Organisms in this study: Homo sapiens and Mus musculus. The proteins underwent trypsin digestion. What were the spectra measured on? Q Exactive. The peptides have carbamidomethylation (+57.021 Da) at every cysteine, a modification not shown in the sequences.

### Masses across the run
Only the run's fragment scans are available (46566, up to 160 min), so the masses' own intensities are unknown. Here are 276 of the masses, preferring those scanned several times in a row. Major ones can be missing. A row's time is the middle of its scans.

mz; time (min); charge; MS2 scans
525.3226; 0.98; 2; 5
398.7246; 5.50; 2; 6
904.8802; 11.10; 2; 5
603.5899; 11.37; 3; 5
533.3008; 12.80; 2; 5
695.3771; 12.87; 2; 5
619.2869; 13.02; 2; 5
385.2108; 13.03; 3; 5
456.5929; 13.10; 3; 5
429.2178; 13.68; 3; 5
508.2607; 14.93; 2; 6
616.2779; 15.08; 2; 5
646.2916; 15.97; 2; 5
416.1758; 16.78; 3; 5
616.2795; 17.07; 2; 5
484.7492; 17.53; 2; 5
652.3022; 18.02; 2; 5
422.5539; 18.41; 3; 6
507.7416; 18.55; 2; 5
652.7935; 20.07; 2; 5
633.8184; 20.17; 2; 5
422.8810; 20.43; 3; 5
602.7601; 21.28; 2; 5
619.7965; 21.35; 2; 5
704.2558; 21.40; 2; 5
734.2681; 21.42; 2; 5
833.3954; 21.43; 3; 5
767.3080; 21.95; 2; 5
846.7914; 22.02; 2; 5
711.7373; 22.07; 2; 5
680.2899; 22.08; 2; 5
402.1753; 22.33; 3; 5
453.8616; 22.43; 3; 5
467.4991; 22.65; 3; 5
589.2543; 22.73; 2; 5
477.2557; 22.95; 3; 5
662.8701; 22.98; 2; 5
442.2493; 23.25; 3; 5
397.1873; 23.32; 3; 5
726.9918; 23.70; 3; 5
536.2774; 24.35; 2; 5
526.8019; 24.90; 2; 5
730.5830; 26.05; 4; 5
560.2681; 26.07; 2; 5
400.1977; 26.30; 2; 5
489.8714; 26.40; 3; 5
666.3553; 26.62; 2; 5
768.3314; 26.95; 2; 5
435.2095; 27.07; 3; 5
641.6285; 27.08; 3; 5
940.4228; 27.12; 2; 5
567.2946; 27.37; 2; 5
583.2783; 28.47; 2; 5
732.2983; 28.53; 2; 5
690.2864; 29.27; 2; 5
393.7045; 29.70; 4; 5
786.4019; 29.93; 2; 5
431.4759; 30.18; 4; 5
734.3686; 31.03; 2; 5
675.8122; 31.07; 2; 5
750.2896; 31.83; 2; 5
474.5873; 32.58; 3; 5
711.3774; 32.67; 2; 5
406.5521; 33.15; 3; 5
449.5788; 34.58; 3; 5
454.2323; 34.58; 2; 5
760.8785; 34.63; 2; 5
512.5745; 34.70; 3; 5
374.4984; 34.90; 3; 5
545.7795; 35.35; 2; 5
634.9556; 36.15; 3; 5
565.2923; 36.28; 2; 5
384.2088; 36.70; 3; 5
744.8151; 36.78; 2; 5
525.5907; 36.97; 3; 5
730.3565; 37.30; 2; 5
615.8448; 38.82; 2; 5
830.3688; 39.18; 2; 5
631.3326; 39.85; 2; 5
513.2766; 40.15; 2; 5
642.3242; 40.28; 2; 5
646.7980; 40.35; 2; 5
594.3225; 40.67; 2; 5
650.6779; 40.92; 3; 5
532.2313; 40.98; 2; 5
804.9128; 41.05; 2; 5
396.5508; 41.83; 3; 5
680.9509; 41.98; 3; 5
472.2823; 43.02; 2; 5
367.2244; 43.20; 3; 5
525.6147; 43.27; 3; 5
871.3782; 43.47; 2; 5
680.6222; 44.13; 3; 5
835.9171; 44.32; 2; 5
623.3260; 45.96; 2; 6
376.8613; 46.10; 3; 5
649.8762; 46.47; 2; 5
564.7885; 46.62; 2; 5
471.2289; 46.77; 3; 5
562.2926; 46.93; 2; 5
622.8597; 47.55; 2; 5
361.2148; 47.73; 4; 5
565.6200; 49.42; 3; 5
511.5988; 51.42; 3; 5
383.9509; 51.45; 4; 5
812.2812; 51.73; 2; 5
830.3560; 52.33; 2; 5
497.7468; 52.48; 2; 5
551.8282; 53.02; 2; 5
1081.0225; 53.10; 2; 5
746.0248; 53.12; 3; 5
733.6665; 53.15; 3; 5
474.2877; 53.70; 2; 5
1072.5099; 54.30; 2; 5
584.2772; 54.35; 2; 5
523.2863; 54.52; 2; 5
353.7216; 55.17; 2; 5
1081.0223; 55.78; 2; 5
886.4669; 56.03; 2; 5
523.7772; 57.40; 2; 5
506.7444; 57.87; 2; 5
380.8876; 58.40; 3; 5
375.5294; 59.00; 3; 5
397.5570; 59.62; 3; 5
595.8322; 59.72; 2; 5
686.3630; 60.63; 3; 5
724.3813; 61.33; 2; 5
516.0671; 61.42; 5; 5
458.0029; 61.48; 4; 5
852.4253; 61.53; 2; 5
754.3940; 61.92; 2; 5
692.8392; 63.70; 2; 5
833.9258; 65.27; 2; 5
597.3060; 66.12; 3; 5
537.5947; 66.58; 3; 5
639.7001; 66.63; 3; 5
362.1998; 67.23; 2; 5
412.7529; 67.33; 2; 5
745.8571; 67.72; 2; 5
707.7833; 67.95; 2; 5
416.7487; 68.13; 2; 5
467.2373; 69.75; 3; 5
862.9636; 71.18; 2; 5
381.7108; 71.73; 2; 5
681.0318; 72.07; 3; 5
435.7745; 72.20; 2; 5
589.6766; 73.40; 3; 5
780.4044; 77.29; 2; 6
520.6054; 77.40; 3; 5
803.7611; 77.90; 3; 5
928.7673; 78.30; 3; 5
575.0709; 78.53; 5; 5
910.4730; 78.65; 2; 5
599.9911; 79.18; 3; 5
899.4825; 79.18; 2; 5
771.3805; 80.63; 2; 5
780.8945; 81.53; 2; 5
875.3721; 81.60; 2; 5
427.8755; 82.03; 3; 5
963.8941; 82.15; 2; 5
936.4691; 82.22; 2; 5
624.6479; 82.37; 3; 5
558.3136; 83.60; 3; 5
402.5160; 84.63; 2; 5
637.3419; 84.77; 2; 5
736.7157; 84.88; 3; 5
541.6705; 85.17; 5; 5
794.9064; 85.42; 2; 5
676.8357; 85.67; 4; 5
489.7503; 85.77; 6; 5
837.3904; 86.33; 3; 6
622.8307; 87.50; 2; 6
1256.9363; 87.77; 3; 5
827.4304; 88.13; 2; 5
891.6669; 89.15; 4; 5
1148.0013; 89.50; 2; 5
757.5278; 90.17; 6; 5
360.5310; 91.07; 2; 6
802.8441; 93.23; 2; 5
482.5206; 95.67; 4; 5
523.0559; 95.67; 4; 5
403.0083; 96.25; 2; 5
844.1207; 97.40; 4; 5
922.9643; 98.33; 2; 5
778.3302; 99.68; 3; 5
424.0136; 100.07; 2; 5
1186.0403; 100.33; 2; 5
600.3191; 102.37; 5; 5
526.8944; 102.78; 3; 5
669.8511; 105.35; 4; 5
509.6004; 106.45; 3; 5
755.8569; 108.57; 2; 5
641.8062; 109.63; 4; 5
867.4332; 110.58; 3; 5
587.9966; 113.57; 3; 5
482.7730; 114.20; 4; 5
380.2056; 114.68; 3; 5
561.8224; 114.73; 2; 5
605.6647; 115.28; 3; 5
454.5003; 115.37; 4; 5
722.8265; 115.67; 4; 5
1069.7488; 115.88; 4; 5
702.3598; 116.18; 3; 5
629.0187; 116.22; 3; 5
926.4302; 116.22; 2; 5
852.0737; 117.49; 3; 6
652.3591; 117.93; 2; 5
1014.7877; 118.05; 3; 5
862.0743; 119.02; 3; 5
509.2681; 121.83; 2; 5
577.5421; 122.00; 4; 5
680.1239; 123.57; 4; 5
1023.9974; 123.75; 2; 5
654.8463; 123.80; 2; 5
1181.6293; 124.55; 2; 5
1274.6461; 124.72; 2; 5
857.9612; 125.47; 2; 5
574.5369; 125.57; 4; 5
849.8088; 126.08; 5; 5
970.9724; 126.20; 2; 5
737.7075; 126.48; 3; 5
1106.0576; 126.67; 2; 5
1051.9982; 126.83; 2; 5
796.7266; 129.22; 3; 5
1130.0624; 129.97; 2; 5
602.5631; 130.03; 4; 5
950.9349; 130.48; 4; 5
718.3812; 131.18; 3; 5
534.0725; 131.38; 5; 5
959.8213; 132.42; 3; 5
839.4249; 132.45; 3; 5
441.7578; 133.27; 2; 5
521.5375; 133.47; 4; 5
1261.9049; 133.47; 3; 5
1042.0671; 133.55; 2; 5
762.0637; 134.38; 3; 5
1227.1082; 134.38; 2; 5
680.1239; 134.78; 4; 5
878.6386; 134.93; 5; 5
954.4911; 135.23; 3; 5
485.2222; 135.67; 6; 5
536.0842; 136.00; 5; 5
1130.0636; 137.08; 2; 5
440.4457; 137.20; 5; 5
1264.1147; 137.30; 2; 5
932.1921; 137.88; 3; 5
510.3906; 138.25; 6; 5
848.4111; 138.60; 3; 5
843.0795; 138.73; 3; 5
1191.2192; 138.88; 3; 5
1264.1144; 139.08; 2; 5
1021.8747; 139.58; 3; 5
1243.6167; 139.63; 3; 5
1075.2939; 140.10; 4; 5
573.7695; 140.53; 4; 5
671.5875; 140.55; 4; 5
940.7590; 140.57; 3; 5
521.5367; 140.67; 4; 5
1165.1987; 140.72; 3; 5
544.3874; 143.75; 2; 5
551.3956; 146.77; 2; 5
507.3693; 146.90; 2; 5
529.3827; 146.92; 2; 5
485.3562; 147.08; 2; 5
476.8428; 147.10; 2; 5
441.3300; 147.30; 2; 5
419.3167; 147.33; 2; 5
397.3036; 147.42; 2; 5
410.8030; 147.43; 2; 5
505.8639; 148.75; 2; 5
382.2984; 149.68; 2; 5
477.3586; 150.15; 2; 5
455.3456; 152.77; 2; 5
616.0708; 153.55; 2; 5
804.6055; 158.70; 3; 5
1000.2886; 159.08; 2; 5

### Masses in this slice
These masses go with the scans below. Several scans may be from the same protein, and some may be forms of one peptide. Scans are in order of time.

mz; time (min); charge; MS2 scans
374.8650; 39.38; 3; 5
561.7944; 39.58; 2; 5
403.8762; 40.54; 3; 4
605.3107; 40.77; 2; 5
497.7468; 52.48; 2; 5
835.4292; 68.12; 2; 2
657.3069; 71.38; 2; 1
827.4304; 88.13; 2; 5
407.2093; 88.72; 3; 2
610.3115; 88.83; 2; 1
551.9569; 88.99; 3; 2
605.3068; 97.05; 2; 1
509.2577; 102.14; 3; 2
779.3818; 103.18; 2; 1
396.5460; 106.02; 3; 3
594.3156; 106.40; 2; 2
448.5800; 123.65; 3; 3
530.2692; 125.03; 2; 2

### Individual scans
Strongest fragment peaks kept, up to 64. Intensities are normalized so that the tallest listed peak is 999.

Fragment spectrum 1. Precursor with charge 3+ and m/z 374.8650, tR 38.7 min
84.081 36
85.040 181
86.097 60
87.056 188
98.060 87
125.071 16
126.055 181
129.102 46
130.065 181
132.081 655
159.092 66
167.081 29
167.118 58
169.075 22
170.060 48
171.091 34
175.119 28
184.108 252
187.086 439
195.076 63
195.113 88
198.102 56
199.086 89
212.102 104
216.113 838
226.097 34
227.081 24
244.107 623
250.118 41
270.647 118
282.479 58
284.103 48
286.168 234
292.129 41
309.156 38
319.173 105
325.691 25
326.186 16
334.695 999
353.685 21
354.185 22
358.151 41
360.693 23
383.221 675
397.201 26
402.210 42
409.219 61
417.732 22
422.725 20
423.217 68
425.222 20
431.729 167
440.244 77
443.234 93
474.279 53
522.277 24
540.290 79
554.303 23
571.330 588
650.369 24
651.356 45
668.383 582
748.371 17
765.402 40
Assigned peaks: 84.081 = imm K-NH3, 87.056 = imm N, 129.102 = y1-H2O, 159.092 = imm W, 167.118 = int PP-CO, 184.108 = int NP-CO, 195.113 = int PP, 212.102 = int NP, 216.113 = a2, 226.097 = b2-H2O, 244.107 = b2, 286.168 = y5 2+, 309.156 = int NPP, 326.186 = y6-NH3 2+, 334.695 = y6 2+, 358.151 = b3, 383.221 = y7 2+, 425.222 = int PGNR, 431.729 = y8-NH3 2+, 440.244 = y8 2+, 474.279 = y4, 522.277 = int PPGNR, 554.303 = y5-NH3, 571.330 = y5, 651.356 = y6-NH3, 668.383 = y6
Proposed sequence: GWNPPPGNRK (firm)
From: Clustered mitochondria protein homolog (Cluh, Q5SW19, Mus musculus)

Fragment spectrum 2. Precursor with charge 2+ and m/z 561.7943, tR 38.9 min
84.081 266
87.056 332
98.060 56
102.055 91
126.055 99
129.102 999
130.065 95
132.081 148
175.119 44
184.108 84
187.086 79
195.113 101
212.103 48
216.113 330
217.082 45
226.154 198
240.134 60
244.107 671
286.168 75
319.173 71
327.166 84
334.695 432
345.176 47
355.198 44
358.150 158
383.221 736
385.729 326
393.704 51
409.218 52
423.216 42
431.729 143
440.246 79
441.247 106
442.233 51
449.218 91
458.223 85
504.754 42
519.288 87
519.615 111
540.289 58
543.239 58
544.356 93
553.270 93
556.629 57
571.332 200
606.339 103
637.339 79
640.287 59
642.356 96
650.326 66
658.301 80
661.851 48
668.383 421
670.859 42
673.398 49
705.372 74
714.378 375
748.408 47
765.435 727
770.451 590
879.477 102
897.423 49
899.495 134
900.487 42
The same neutral mass as scan 1, in a different charge state and at about the same time. The peaks in common include that scan's b2, b3, y5, y5 2+, y6, y6 2+, y7 2+ and y8 2+.
Assigned peaks: 84.081 = imm K-NH3, 87.056 = imm N, 129.102 = y1-H2O, 184.108 = int NP-CO, 195.113 = int PP, 212.103 = int NP, 216.113 = a2, 244.107 = b2, 286.168 = y5 2+, 334.695 = y6 2+, 358.150 = b3, 383.221 = y7 2+, 431.729 = y8-NH3 2+, 440.246 = y8 2+, 571.332 = y5, 668.383 = y6, 748.408 = y7-NH3, 765.435 = y7, 879.477 = y8
Proposed sequence: GWNPPPGNRK (fair)
From: Clustered mitochondria protein homolog (Cluh, Q5SW19, Mus musculus), if the peptide is right

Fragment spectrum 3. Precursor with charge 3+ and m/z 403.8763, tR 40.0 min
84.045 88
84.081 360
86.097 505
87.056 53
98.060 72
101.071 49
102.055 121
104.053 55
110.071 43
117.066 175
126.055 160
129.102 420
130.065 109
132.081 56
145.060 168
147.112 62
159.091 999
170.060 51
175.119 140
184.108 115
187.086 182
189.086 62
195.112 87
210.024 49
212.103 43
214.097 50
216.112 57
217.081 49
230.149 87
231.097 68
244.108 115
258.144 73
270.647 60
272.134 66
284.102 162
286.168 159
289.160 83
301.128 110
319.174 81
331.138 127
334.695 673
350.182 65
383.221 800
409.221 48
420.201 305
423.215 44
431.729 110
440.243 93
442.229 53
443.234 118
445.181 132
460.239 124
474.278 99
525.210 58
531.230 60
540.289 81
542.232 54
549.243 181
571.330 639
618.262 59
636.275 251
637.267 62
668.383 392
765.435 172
Relative to scan 1, the neutral mass is about 87.03 Da heavier. Shared peaks include scan 1's y4, y5, y5 2+, y6, y6 2+, y7 2+ and y8 2+. Shifted by that mass: that scan's b2 to 331.138 (b3 here), b3 to 445.181 (b4 here).
Assigned peaks: 84.081 = imm K-NH3, 87.056 = imm N, 117.066 = a2, 129.102 = y1-H2O, 145.060 = b2, 147.112 = y1, 159.091 = imm W, 184.108 = int NP-CO, 195.112 = int PP, 212.103 = int NP, 216.112 = int GW-CO, 244.108 = int GW, 286.168 = y5 2+, 301.128 = int WN, 331.138 = b3, 334.695 = y6 2+, 383.221 = y7 2+, 431.729 = y8-NH3 2+, 440.243 = y8 2+, 445.181 = b4, 474.278 = y4, 525.210 = b5-NH3, 542.232 = b5, 571.330 = y5, 668.383 = y6, 765.435 = y7
Proposed sequence: SGWNPPPGNRK (firm)
From: Clustered mitochondria protein homolog (Cluh, Q5SW19, Mus musculus)

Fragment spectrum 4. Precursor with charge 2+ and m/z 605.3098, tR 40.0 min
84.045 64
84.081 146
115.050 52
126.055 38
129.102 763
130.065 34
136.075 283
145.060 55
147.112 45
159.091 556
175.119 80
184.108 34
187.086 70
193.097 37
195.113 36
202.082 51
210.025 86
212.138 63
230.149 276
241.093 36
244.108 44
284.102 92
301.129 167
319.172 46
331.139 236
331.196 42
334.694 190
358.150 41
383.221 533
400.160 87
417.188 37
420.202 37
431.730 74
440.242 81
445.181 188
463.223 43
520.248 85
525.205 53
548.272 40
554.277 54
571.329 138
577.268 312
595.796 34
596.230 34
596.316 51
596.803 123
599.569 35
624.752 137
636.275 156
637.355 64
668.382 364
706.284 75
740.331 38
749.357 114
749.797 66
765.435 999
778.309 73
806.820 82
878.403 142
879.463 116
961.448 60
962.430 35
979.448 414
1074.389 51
Same neutral mass as scan 3, at another charge and at about the same time. Shared peaks include scan 3's b4, y1, y5, y6, y6 2+, y7, y7 2+ and y8 2+.
Assigned peaks: 84.081 = imm K-NH3, 129.102 = y1-H2O, 145.060 = b2, 147.112 = y1, 159.091 = imm W, 195.113 = int PP, 244.108 = int GW, 301.129 = int WN, 331.139 = b3, 334.694 = y6 2+, 358.150 = int GWN, 383.221 = y7 2+, 417.188 = a4, 431.730 = y8-NH3 2+, 440.242 = y8 2+, 445.181 = b4, 525.205 = b5-NH3, 571.329 = y5, 668.382 = y6, 765.435 = y7
Proposed sequence: SGWNPPPGNRK (firm)
From: Clustered mitochondria protein homolog (Cluh, Q5SW19, Mus musculus)

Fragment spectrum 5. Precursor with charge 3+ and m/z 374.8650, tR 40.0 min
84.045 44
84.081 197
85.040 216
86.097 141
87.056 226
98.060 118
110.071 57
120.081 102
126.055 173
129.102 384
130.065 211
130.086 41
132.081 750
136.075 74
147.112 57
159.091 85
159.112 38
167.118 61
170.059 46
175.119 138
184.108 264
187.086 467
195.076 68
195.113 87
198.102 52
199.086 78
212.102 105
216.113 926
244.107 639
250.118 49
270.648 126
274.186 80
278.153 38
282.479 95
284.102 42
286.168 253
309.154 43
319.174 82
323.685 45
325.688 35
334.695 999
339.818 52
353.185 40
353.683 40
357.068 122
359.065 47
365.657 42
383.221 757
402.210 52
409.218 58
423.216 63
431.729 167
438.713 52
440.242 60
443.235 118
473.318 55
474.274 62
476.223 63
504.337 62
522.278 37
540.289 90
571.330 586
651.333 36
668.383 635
Same precursor as scan 1. Recurring here: that scan's b2, y4, y5, y5 2+, y6, y6 2+, y7 2+ and y8 2+.
Assigned peaks: 84.081 = imm K-NH3, 87.056 = imm N, 129.102 = y1-H2O, 130.086 = y1-NH3, 147.112 = y1, 159.091 = imm W, 167.118 = int PP-CO, 184.108 = int NP-CO, 195.113 = int PP, 212.102 = int NP, 216.113 = a2, 244.107 = b2, 286.168 = y5 2+, 309.154 = int NPP, 334.695 = y6 2+, 383.221 = y7 2+, 431.729 = y8-NH3 2+, 440.242 = y8 2+, 474.274 = y4, 522.278 = int PPGNR, 571.330 = y5, 668.383 = y6
Proposed sequence: GWNPPPGNRK (firm)
From: Clustered mitochondria protein homolog (Cluh, Q5SW19, Mus musculus)

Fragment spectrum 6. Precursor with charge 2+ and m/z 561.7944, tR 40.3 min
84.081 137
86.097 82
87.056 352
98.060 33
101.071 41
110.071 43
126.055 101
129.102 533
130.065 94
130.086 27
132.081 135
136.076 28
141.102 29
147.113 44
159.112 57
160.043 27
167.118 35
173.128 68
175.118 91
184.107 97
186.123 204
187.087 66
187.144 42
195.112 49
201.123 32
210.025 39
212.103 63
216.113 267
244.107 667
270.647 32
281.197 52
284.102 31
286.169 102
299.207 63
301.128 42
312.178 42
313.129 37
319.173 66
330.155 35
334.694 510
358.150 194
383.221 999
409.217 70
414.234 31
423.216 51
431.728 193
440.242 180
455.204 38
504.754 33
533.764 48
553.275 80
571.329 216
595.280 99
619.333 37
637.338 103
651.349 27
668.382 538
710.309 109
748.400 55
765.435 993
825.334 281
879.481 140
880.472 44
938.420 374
The same neutral mass as scan 1, in a different charge state, but 2 min later. Shared peaks include that scan's b2, b3, y5, y5 2+, y6, y6 2+, y7 2+ and y8 2+.
Assigned peaks: 84.081 = imm K-NH3, 87.056 = imm N, 129.102 = y1-H2O, 130.086 = y1-NH3, 147.113 = y1, 167.118 = int PP-CO, 184.107 = int NP-CO, 195.112 = int PP, 212.103 = int NP, 216.113 = a2, 244.107 = b2, 286.169 = y5 2+, 301.128 = int WN, 330.155 = a3, 334.694 = y6 2+, 358.150 = b3, 383.221 = y7 2+, 431.728 = y8-NH3 2+, 440.242 = y8 2+, 455.204 = b4, 553.275 = precursor-NH3 2+, 571.329 = y5, 619.333 = int PPPGNR, 668.382 = y6, 765.435 = y7, 879.481 = y8
Proposed sequence: GWNPPPGNRK (firm)
From: Clustered mitochondria protein homolog (Cluh, Q5SW19, Mus musculus)

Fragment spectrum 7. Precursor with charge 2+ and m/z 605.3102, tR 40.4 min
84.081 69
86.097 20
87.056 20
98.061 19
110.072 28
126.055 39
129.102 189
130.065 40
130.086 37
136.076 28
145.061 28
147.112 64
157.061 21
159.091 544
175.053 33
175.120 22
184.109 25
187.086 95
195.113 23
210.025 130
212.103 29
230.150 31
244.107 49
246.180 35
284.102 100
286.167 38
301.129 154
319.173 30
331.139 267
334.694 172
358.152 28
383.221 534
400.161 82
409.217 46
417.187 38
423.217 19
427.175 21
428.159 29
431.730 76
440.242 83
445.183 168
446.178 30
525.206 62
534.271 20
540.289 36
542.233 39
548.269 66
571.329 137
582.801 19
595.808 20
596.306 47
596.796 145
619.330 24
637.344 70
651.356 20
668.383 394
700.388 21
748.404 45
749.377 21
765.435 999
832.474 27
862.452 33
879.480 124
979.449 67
The same precursor as scan 4 and at about the same time. The peaks in common include that scan's b4, y1, y5, y6, y6 2+, y7, y7 2+ and y8 2+.
Assigned peaks: 84.081 = imm K-NH3, 87.056 = imm N, 129.102 = y1-H2O, 130.086 = y1-NH3, 145.061 = b2, 147.112 = y1, 159.091 = imm W, 184.109 = int NP-CO, 195.113 = int PP, 212.103 = int NP, 244.107 = int GW, 286.167 = y5 2+, 301.129 = int WN, 331.139 = b3, 334.694 = y6 2+, 358.152 = int GWN, 383.221 = y7 2+, 417.187 = a4, 427.175 = b4-H2O, 428.159 = b4-NH3, 431.730 = y8-NH3 2+, 440.242 = y8 2+, 445.183 = b4, 525.206 = b5-NH3, 542.233 = b5, 571.329 = y5, 596.306 = precursor-H2O 2+, 596.796 = precursor-NH3 2+, 619.330 = int PPPGNR, 651.356 = y6-NH3, 668.383 = y6, 748.404 = y7-NH3, 765.435 = y7, 862.452 = y8-NH3, 879.480 = y8
Proposed sequence: SGWNPPPGNRK (firm)
From: Clustered mitochondria protein homolog (Cluh, Q5SW19, Mus musculus)

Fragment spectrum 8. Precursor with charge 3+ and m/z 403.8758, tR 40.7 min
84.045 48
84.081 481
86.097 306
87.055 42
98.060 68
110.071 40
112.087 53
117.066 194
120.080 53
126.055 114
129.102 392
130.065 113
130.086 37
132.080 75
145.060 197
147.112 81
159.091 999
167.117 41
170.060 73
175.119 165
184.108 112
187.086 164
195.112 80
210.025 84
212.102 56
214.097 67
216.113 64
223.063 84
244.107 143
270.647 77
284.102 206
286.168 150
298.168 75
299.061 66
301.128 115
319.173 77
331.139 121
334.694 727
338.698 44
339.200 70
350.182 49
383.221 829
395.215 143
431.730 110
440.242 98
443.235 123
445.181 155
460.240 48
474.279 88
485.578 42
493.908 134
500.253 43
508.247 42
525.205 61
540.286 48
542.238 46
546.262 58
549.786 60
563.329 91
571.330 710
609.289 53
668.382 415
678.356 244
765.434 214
Same neutral mass as scan 7, in a different charge state and at about the same time. The peaks in common include that scan's y1, y5, y5 2+, y6, y6 2+, y7, y7 2+ and y8 2+.
Assigned peaks: 84.081 = imm K-NH3, 87.055 = imm N, 112.087 = imm R-NH3, 117.066 = a2, 129.102 = y1-H2O, 130.086 = y1-NH3, 145.060 = b2, 147.112 = y1, 159.091 = imm W, 167.117 = int PP-CO, 184.108 = int NP-CO, 195.112 = int PP, 212.102 = int NP, 216.113 = int GW-CO, 244.107 = int GW, 286.168 = y5 2+, 301.128 = int WN, 331.139 = b3, 334.694 = y6 2+, 383.221 = y7 2+, 431.730 = y8-NH3 2+, 440.242 = y8 2+, 445.181 = b4, 474.279 = y4, 525.205 = b5-NH3, 542.238 = b5, 571.330 = y5, 668.382 = y6, 765.434 = y7
Proposed sequence: SGWNPPPGNRK (firm)
From: Clustered mitochondria protein homolog (Cluh, Q5SW19, Mus musculus)

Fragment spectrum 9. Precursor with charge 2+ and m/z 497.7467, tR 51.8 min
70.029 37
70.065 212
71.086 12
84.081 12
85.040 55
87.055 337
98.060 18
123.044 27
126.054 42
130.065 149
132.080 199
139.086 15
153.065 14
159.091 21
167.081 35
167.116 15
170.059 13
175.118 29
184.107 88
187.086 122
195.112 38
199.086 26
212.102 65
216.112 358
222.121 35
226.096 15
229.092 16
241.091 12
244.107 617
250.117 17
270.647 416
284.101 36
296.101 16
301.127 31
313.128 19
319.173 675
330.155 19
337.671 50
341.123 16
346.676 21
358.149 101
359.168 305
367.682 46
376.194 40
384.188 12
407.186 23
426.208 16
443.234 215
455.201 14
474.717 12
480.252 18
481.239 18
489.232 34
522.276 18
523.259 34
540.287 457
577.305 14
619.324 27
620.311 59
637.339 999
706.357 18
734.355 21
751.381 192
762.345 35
Against scan 1, this peptide measures about 128.09 Da lighter. The peaks in common include that scan's b2 and b3. Shifted by that mass, divided by the ion's charge: scan 1's y5 to 443.234 (y4 here), y5 2+ to 222.121 (y4 2+ here), y6 to 540.287 (y5 here), y6 2+ to 270.647 (y5 2+ here), y7 2+ to 319.173 (y6 2+ here).
Assigned peaks: 70.065 = imm P, 87.055 = imm N, 159.091 = imm W, 167.116 = int PP-CO, 175.118 = y1, 184.107 = int NP-CO, 195.112 = int PP, 212.102 = int NP, 216.112 = a2, 222.121 = y4 2+, 226.096 = b2-H2O, 244.107 = b2, 270.647 = y5 2+, 301.127 = int WN, 319.173 = y6 2+, 330.155 = a3, 341.123 = b3-NH3, 358.149 = b3, 367.682 = y7-NH3 2+, 376.194 = y7 2+, 426.208 = y4-NH3, 443.234 = y4, 455.201 = b4, 489.232 = precursor-NH3 2+, 523.259 = y5-NH3, 540.287 = y5, 620.311 = y6-NH3, 637.339 = y6, 734.355 = y7-NH3, 751.381 = y7
Proposed sequence: GWNPPPGNR (firm)
From: Clustered mitochondria protein homolog (Cluh, Q5SW19, Mus musculus)

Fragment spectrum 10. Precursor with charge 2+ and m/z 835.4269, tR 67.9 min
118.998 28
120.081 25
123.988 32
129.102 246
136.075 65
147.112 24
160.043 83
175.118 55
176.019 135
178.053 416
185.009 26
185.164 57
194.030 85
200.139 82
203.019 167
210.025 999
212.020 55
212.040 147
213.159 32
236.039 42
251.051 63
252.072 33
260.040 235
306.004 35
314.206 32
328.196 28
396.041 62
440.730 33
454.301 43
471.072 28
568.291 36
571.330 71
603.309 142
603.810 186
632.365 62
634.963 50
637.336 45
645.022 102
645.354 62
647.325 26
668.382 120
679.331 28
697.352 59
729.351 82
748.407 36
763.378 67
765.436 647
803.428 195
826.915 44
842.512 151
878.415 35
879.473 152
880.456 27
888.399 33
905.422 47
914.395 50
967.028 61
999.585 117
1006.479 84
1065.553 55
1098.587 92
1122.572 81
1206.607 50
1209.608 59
Against scan 3, this peptide measures about 460.23 Da heavier. Shared peaks include that scan's y1, y5, y6 and y7. Shifted by that mass: scan 3's b4 to 905.422 (b8 here).
Assigned peaks: 129.102 = y1-H2O, 147.112 = y1, 185.164 = a2, 213.159 = b2, 314.206 = b3, 571.330 = y5, 668.382 = y6, 697.352 = y13-CH4SO 2+, 729.351 = y13 2+, 748.407 = y7-NH3, 765.436 = y7, 803.428 = precursor-CH4SO 2+, 826.915 = precursor-NH3 2+, 879.473 = y8, 888.399 = b8-NH3, 905.422 = b8, 1065.553 = y9, 1122.572 = y10, 1209.608 = y11
Proposed sequence: VLTM(ox)SGWNPPPGNRK (firm)
From: Clustered mitochondria protein homolog (Cluh, Q5SW19, Mus musculus)

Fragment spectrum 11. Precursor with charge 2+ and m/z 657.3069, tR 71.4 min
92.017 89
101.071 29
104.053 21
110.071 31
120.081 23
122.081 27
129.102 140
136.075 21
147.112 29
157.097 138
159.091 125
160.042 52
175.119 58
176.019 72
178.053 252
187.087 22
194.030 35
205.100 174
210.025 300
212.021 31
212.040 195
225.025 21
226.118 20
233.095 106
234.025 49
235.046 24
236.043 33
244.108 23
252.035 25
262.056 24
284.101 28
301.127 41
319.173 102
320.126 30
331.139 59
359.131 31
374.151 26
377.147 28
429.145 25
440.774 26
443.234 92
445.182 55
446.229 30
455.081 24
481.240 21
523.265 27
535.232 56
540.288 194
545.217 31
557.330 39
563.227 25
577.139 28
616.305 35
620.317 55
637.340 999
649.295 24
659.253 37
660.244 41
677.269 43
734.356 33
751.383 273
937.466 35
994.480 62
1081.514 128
Against scan 9, the neutral mass is about 319.12 Da heavier. Shared peaks include that scan's y1, y4, y5, y6, y6 2+ and y7. Moved by the same mass: scan 9's b2 to 563.227 (b5 here), b3 to 677.269 (b6 here).
Assigned peaks: 104.053 = imm M, 159.091 = imm W, 175.119 = y1, 205.100 = a2, 233.095 = b2, 244.108 = int GW, 301.127 = int WN, 319.173 = y6 2+, 320.126 = b3, 331.139 = int SGW, 377.147 = b4, 443.234 = y4, 445.182 = int SGWN, 523.265 = y5-NH3, 535.232 = a5, 540.288 = y5, 545.217 = b5-H2O, 563.227 = b5, 620.317 = y6-NH3, 637.340 = y6, 659.253 = b6-H2O, 660.244 = b6-NH3, 677.269 = b6, 734.356 = y7-NH3, 751.383 = y7, 937.466 = y8, 994.480 = y9, 1081.514 = y10
Proposed sequence: TMSGWNPPPGNR (firm)
From: Clustered mitochondria protein homolog (Cluh, Q5SW19, Mus musculus)

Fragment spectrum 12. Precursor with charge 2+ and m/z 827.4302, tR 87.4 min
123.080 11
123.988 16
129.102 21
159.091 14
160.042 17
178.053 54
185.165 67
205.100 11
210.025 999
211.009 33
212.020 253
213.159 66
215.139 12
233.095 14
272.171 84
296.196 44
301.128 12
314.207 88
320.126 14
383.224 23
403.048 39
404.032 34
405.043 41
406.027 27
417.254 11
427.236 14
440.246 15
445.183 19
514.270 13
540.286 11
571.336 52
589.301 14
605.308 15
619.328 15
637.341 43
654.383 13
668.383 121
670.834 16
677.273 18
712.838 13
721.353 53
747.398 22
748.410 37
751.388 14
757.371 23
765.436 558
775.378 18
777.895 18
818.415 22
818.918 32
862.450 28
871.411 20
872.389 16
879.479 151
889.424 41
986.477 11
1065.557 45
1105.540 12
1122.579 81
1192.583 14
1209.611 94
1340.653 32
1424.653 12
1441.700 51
Compared with scan 10, this peptide measures about 15.99 Da lighter. Recurring here: that scan's b3, y5, y6, y7, y8, y9, y10 and y11. Shifted by that mass, divided by the ion's charge: that scan's b8 to 889.424, y13 2+ to 721.353.
Assigned peaks: 129.102 = y1-H2O, 159.091 = imm W, 185.165 = a2, 205.100 = int TM-CO, 213.159 = b2, 215.139 = int LT, 233.095 = int TM, 296.196 = b3-H2O, 301.128 = int WN, 314.207 = b3, 320.126 = int TMS, 383.224 = y7 2+, 417.254 = y3, 427.236 = b4-H2O, 440.246 = y8 2+, 445.183 = int SGWN, 514.270 = b5-H2O, 571.336 = y5, 589.301 = b6, 605.308 = y11 2+, 619.328 = int PPPGNR, 668.383 = y6, 670.834 = y12 2+, 712.838 = y13-NH3 2+, 721.353 = y13 2+, 748.410 = y7-NH3, 757.371 = b7-H2O, 765.436 = y7, 775.378 = b7, 777.895 = y14 2+, 818.918 = precursor-NH3 2+, 862.450 = y8-NH3, 871.411 = b8-H2O, 872.389 = b8-NH3, 879.479 = y8, 889.424 = b8, 986.477 = b9, 1065.557 = y9, 1122.579 = y10, 1192.583 = y11-NH3, 1209.611 = y11, 1340.653 = y12, 1441.700 = y13
Proposed sequence: VLTMSGWNPPPGNRK (firm)
From: Clustered mitochondria protein homolog (Cluh, Q5SW19, Mus musculus)

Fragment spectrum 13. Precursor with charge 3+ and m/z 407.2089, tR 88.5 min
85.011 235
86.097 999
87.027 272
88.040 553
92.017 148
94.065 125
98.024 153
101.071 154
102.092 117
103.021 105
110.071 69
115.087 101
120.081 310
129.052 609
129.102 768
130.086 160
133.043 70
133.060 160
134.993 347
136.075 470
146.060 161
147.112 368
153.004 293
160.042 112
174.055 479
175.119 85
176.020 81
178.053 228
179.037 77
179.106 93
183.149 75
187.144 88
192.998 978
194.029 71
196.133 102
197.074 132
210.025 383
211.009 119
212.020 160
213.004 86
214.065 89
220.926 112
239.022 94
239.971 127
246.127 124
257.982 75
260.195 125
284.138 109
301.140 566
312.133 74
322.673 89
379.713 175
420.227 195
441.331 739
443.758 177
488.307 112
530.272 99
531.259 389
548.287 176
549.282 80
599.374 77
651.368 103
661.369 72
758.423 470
Assigned peaks: 86.097 = imm L/I, 88.040 = a1, 101.071 = imm Q, 129.102 = y1-H2O, 130.086 = y1-NH3, 133.043 = imm C(cam), 147.112 = y1, 260.195 = y2, 322.673 = y5-NH3 2+, 379.713 = y6 2+, 420.227 = y3, 443.758 = y7 2+, 530.272 = y4-H2O, 531.259 = y4-NH3, 548.287 = y4, 661.369 = y5, 758.423 = y6
Proposed sequence: DW(diox)KPLQCLK (good)
From: Clustered mitochondria protein homolog (Cluh, Q5SW19, Mus musculus)

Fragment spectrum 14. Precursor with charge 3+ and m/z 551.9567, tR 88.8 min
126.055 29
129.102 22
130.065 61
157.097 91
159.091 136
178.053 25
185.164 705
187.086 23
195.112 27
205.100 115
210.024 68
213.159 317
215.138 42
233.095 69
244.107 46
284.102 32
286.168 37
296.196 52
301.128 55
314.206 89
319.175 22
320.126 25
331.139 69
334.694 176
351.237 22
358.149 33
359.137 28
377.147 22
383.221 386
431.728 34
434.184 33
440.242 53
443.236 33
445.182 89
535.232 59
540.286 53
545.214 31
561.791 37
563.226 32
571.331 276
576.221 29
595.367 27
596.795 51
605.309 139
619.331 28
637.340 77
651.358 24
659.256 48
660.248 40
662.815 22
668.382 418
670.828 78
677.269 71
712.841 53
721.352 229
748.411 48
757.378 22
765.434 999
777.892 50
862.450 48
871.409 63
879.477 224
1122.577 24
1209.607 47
The same neutral mass as scan 12, in a different charge state. The peaks in common include that scan's y8, y8 2+, y10, y11, y11 2+, y12 2+, y13 2+ and y14 2+.
Assigned peaks: 129.102 = y1-H2O, 159.091 = imm W, 185.164 = a2, 195.112 = int PP, 205.100 = int TM-CO, 213.159 = b2, 215.138 = int LT, 233.095 = int TM, 244.107 = int GW, 286.168 = y5 2+, 296.196 = b3-H2O, 301.128 = int WN, 314.206 = b3, 320.126 = int TMS, 331.139 = int SGW, 334.694 = y6 2+, 358.149 = int GWN, 377.147 = int TMSG, 383.221 = y7 2+, 431.728 = y8-NH3 2+, 440.242 = y8 2+, 445.182 = int SGWN, 561.791 = y10 2+, 571.331 = y5, 596.795 = y11-NH3 2+, 605.309 = y11 2+, 619.331 = int PPPGNR, 651.358 = y6-NH3, 668.382 = y6, 670.828 = y12 2+, 712.841 = y13-NH3 2+, 721.352 = y13 2+, 748.411 = y7-NH3, 765.434 = y7, 777.892 = y14 2+, 862.450 = y8-NH3, 871.409 = b8-H2O, 879.477 = y8, 1122.577 = y10, 1209.607 = y11
Proposed sequence: VLTMSGWNPPPGNRK (firm)
From: Clustered mitochondria protein homolog (Cluh, Q5SW19, Mus musculus)

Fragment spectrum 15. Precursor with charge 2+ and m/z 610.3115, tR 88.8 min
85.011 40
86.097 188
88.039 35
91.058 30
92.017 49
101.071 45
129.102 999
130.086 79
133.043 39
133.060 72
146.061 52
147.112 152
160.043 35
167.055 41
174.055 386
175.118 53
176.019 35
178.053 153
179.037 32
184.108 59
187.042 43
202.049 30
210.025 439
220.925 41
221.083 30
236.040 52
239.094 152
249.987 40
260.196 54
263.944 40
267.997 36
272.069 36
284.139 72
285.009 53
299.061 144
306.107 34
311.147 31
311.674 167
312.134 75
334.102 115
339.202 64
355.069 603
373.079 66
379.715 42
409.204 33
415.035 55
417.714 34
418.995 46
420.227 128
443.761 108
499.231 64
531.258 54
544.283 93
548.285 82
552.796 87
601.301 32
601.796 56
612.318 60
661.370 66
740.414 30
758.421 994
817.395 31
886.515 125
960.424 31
Same neutral mass as scan 13, at another charge and at about the same time. The peaks in common include that scan's y1, y2, y3, y4, y5, y6, y6 2+ and y7 2+.
Assigned peaks: 86.097 = imm L/I, 88.039 = a1, 101.071 = imm Q, 129.102 = y1-H2O, 130.086 = y1-NH3, 133.043 = imm C(cam), 147.112 = y1, 260.196 = y2, 306.107 = a2, 334.102 = b2, 339.202 = int PLQ, 379.715 = y6 2+, 420.227 = y3, 443.761 = y7 2+, 499.231 = int PLQC, 531.258 = y4-NH3, 544.283 = y8-NH3 2+, 548.285 = y4, 552.796 = y8 2+, 601.301 = precursor-H2O 2+, 601.796 = precursor-NH3 2+, 612.318 = int PLQCL, 661.370 = y5, 758.421 = y6, 886.515 = y7, 960.424 = b7
Proposed sequence: DW(diox)KPLQCLK (good)
From: Clustered mitochondria protein homolog (Cluh, Q5SW19, Mus musculus)

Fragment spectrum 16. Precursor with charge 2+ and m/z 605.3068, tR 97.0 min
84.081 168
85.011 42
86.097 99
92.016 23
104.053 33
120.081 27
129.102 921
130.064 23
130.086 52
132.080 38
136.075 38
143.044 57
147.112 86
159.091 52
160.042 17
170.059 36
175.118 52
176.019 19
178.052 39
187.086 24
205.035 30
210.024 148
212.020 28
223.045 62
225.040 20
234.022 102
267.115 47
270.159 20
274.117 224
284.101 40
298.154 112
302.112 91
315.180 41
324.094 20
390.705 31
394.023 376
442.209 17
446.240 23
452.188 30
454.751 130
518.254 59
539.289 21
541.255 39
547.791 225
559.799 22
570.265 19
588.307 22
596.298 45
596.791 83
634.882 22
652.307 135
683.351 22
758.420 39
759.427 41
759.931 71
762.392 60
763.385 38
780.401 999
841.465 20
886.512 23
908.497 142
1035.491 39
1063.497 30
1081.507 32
Assigned peaks: no ion series assigned
Proposed sequence: not identified

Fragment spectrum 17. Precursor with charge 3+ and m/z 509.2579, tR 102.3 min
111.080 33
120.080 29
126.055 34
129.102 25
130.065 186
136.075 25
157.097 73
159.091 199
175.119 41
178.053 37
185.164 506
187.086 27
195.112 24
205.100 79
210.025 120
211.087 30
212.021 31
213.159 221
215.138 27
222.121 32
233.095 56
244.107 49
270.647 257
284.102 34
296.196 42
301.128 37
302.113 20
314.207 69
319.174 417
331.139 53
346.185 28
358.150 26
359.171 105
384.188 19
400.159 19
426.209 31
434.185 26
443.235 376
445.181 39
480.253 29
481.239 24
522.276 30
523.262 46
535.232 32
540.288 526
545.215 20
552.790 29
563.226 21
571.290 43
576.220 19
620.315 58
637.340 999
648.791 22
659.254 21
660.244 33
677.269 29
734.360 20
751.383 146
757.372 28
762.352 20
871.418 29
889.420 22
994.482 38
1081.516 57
Against scan 12, the neutral mass is about 128.09 Da lighter. Shared peaks include scan 12's b2, b3 and b8. Shifted by that mass, divided by the ion's charge: scan 12's y5 to 443.235 (y4 here), y6 to 540.288 (y5 here), y7 to 637.340 (y6 here), y7 2+ to 319.174 (y6 2+ here), y8 to 751.383 (y7 here).
Assigned peaks: 159.091 = imm W, 175.119 = y1, 185.164 = a2, 195.112 = int PP, 205.100 = int TM-CO, 213.159 = b2, 215.138 = int LT, 222.121 = y4 2+, 233.095 = int TM, 244.107 = int GW, 270.647 = y5 2+, 296.196 = b3-H2O, 301.128 = int WN, 314.207 = b3, 319.174 = y6 2+, 331.139 = int SGW, 346.185 = y3, 358.150 = int GWN, 426.209 = y4-NH3, 443.235 = y4, 445.181 = int SGWN, 523.262 = y5-NH3, 540.288 = y5, 571.290 = b6-H2O, 620.315 = y6-NH3, 637.340 = y6, 648.791 = y12-NH3 2+, 734.360 = y7-NH3, 751.383 = y7, 757.372 = b7-H2O, 871.418 = b8-H2O, 889.420 = b8, 994.482 = y9, 1081.516 = y10
Proposed sequence: VLTMSGWNPPPGNR (firm)
From: Clustered mitochondria protein homolog (Cluh, Q5SW19, Mus musculus)

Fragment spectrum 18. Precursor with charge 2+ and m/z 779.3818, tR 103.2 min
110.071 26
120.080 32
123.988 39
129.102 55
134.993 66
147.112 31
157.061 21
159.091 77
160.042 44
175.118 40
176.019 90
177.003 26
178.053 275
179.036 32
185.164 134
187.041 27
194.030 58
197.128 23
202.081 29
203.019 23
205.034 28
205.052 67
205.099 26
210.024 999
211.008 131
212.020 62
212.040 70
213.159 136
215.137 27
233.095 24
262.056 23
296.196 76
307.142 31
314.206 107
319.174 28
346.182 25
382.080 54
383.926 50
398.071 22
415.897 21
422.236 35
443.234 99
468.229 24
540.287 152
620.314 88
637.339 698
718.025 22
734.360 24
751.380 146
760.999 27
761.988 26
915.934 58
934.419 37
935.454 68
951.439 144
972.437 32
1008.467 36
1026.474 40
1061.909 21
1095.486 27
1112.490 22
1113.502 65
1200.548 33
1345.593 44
Compared with scan 17, the neutral mass is about 32.00 Da heavier. Shared peaks include scan 17's b2, b3, y1, y3, y4, y5, y6 and y7. Moved by the same mass: scan 17's y9 to 1026.474, y10 to 1113.502.
Assigned peaks: 159.091 = imm W, 175.118 = y1, 185.164 = a2, 213.159 = b2, 296.196 = b3-H2O, 314.206 = b3, 346.182 = y3, 443.234 = y4, 540.287 = y5, 620.314 = y6-NH3, 637.339 = y6, 734.360 = y7-NH3, 751.380 = y7, 1026.474 = y9, 1095.486 = y10-H2O, 1113.502 = y10, 1345.593 = y12
Proposed sequence: VLTMSGW(diox)NPPPGNR (good)
From: Clustered mitochondria protein homolog (Cluh, Q5SW19, Mus musculus)

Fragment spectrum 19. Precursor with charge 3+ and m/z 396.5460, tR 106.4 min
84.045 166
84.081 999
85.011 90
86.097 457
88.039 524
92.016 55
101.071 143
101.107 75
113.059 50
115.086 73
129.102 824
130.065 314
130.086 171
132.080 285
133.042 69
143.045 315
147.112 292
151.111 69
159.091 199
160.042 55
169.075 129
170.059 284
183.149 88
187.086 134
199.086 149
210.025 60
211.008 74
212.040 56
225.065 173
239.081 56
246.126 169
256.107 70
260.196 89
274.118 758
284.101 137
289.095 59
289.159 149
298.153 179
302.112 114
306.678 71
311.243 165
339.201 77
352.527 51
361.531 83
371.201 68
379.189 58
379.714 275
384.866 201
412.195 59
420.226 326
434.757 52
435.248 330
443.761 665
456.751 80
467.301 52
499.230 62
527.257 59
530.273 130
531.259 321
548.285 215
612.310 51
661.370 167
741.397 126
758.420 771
Against scan 13, the neutral mass is about 31.99 Da lighter. Shared peaks include that scan's y1, y2, y3, y4, y5, y6, y6 2+ and y7 2+.
Assigned peaks: 84.045 = imm Q-NH3, 84.081 = imm K-NH3, 86.097 = imm L/I, 88.039 = a1, 101.071 = imm Q, 101.107 = imm K, 129.102 = y1-H2O, 130.086 = y1-NH3, 133.042 = imm C(cam), 147.112 = y1, 159.091 = imm W, 260.196 = y2, 274.118 = a2, 284.101 = b2-H2O, 289.095 = int QC, 302.112 = b2, 339.201 = int PLQ, 371.201 = y6-NH3 2+, 379.714 = y6 2+, 412.195 = b3-H2O, 420.226 = y3, 435.248 = y7-NH3 2+, 443.761 = y7 2+, 499.230 = int PLQC, 527.257 = b4, 530.273 = y4-H2O, 531.259 = y4-NH3, 548.285 = y4, 661.370 = y5, 741.397 = y6-NH3, 758.420 = y6
Proposed sequence: DWKPLQCLK (firm)
From: Clustered mitochondria protein homolog (Cluh, Q5SW19, Mus musculus)

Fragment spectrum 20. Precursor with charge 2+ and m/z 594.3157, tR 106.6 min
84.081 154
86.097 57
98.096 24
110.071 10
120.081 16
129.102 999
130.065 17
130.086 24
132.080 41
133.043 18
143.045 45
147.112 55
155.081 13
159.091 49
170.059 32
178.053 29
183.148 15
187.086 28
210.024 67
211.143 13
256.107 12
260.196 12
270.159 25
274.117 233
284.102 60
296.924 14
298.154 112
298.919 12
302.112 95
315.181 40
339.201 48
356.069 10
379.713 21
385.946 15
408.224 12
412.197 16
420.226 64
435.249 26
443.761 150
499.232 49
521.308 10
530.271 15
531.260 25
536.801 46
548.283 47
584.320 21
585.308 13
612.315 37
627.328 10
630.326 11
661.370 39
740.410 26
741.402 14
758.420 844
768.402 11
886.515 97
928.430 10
Same neutral mass as scan 19, at another charge and at about the same time. Recurring here: scan 19's y1, y2, y3, y4, y5, y6, y6 2+ and y7 2+.
Assigned peaks: 84.081 = imm K-NH3, 86.097 = imm L/I, 129.102 = y1-H2O, 130.086 = y1-NH3, 133.043 = imm C(cam), 147.112 = y1, 159.091 = imm W, 183.148 = int PL-CO, 211.143 = int PL, 260.196 = y2, 274.117 = a2, 284.102 = b2-H2O, 302.112 = b2, 315.181 = int WK, 339.201 = int PLQ, 379.713 = y6 2+, 412.197 = b3-H2O, 420.226 = y3, 435.249 = y7-NH3 2+, 443.761 = y7 2+, 499.232 = int PLQC, 530.271 = y4-H2O, 531.260 = y4-NH3, 536.801 = y8 2+, 548.283 = y4, 585.308 = precursor-H2O 2+, 612.315 = int PLQCL, 661.370 = y5, 740.410 = a6, 758.420 = y6, 768.402 = b6, 886.515 = y7, 928.430 = b7
Proposed sequence: DWKPLQCLK (firm)
From: Clustered mitochondria protein homolog (Cluh, Q5SW19, Mus musculus)

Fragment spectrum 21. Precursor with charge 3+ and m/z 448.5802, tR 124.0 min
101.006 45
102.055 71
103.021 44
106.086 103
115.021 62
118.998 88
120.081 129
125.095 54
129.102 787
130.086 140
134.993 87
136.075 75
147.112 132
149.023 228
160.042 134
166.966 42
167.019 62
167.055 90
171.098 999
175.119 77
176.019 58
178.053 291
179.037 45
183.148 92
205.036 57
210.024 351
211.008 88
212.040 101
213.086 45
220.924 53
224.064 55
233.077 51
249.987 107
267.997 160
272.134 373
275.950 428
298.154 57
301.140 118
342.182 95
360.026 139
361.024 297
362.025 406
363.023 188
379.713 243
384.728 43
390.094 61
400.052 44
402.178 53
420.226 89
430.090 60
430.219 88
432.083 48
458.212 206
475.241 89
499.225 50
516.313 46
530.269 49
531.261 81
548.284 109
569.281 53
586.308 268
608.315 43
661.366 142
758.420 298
Relative to scan 20, this peptide measures about 156.10 Da heavier. Shared peaks include scan 20's y1, y3, y4, y5, y6 and y6 2+. Moved by the same mass: scan 20's b2 to 458.212 (b3 here).
Assigned peaks: 129.102 = y1-H2O, 130.086 = y1-NH3, 147.112 = y1, 272.134 = b2, 342.182 = b5 2+, 379.713 = y6 2+, 402.178 = int LQC, 420.226 = y3, 430.219 = a3, 458.212 = b3, 530.269 = y4-H2O, 531.261 = y4-NH3, 548.284 = y4, 569.281 = b4-NH3, 586.308 = b4, 661.366 = y5, 758.420 = y6
Proposed sequence: RDWKPLQCLK (firm)
From: Clustered mitochondria protein homolog (Cluh, Q5SW19, Mus musculus)

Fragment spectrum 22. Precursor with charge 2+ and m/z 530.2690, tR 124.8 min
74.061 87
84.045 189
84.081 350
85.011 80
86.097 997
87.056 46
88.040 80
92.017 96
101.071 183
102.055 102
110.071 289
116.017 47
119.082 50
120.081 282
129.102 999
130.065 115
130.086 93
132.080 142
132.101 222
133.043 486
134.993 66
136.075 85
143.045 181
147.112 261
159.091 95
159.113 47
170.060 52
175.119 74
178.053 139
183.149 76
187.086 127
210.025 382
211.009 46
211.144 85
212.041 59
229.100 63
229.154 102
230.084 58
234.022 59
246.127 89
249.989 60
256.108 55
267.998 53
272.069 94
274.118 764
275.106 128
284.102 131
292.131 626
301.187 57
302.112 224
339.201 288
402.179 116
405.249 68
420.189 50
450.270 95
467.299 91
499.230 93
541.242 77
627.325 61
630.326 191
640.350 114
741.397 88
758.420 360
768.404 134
Relative to scan 19, this peptide measures about 128.09 Da lighter. The peaks in common include that scan's b2. Shifted by that mass: that scan's y2 to 132.101 (y1 here), y3 to 292.131 (y2 here), y4 to 420.189 (y3 here), y6 to 630.326 (y5 here).
Assigned peaks: 84.045 = imm Q-NH3, 84.081 = imm K-NH3, 86.097 = imm L/I, 88.040 = a1, 101.071 = imm Q, 132.101 = y1, 133.043 = imm C(cam), 159.091 = imm W, 274.118 = a2, 284.102 = b2-H2O, 292.131 = y2, 302.112 = b2, 339.201 = int PLQ, 402.179 = y3-H2O, 420.189 = y3, 467.299 = int KPLQ, 499.230 = int PLQC, 630.326 = y5, 741.397 = y6-NH3, 758.420 = y6, 768.404 = b6
Proposed sequence: DWKPLQCL (firm)
From: Clustered mitochondria protein homolog (Cluh, Q5SW19, Mus musculus)

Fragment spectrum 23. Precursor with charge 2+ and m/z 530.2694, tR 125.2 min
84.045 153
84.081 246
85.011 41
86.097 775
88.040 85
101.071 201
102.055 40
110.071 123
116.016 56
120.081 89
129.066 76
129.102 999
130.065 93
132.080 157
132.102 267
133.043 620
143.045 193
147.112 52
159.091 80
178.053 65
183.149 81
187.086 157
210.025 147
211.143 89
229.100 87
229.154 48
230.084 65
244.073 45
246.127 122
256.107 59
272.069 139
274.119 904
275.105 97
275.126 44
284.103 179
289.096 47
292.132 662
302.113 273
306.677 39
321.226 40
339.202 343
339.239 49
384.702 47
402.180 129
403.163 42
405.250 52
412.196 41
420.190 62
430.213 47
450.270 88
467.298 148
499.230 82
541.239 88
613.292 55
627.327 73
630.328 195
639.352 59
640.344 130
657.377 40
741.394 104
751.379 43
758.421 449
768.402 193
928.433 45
The same precursor as scan 22 and at about the same time. The peaks in common include that scan's b2, b6, y1, y2, y3, y5 and y6.
Assigned peaks: 84.045 = imm Q-NH3, 84.081 = imm K-NH3, 86.097 = imm L/I, 88.040 = a1, 101.071 = imm Q, 132.102 = y1, 133.043 = imm C(cam), 159.091 = imm W, 183.149 = int PL-CO, 211.143 = int PL, 274.119 = a2, 284.103 = b2-H2O, 289.096 = int QC, 292.132 = y2, 302.113 = b2, 339.202 = int PLQ, 339.239 = int KPL, 384.702 = b6 2+, 402.180 = y3-H2O, 403.163 = y3-NH3, 412.196 = b3-H2O, 420.190 = y3, 467.298 = int KPLQ, 499.230 = int PLQC, 630.328 = y5, 640.344 = b5, 741.394 = y6-NH3, 751.379 = b6-NH3, 758.421 = y6, 768.402 = b6, 928.433 = b7
Proposed sequence: DWKPLQCL (firm)
From: Clustered mitochondria protein homolog (Cluh, Q5SW19, Mus musculus)

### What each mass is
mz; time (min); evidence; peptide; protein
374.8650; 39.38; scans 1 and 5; GWNPPPGNRK; Cluh
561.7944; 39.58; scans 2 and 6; GWNPPPGNRK; Cluh
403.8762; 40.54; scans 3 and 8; SGWNPPPGNRK; Cluh
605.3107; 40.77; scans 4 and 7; SGWNPPPGNRK; Cluh
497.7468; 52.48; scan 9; GWNPPPGNR; Cluh
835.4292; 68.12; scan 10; VLTM(ox)SGWNPPPGNRK; Cluh
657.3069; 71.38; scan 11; TMSGWNPPPGNR; Cluh
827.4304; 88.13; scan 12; VLTMSGWNPPPGNRK; Cluh
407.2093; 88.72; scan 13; DW(diox)KPLQCLK; Cluh
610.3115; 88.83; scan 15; DW(diox)KPLQCLK; Cluh
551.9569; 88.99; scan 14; VLTMSGWNPPPGNRK; Cluh
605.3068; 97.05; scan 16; unlabelled; -
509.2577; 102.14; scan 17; VLTMSGWNPPPGNR; Cluh
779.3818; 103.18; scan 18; VLTMSGW(diox)NPPPGNR; Cluh
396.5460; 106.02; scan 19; DWKPLQCLK; Cluh
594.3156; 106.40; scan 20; DWKPLQCLK; Cluh
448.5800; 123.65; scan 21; RDWKPLQCLK; Cluh
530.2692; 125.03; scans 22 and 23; DWKPLQCL; Cluh

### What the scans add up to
- Scans 1, 3, 4, 5, 6, 7, 8, 9, 10, 11, 12, 13, 14, 15, 17, 18, 19, 20, 21, 22 and 23: 9 peptides of Clustered mitochondria protein homolog (Cluh, Q5SW19, Mus musculus). These scans cover residues 207-231 of its 1315 residues. Scan 2 may belong here too.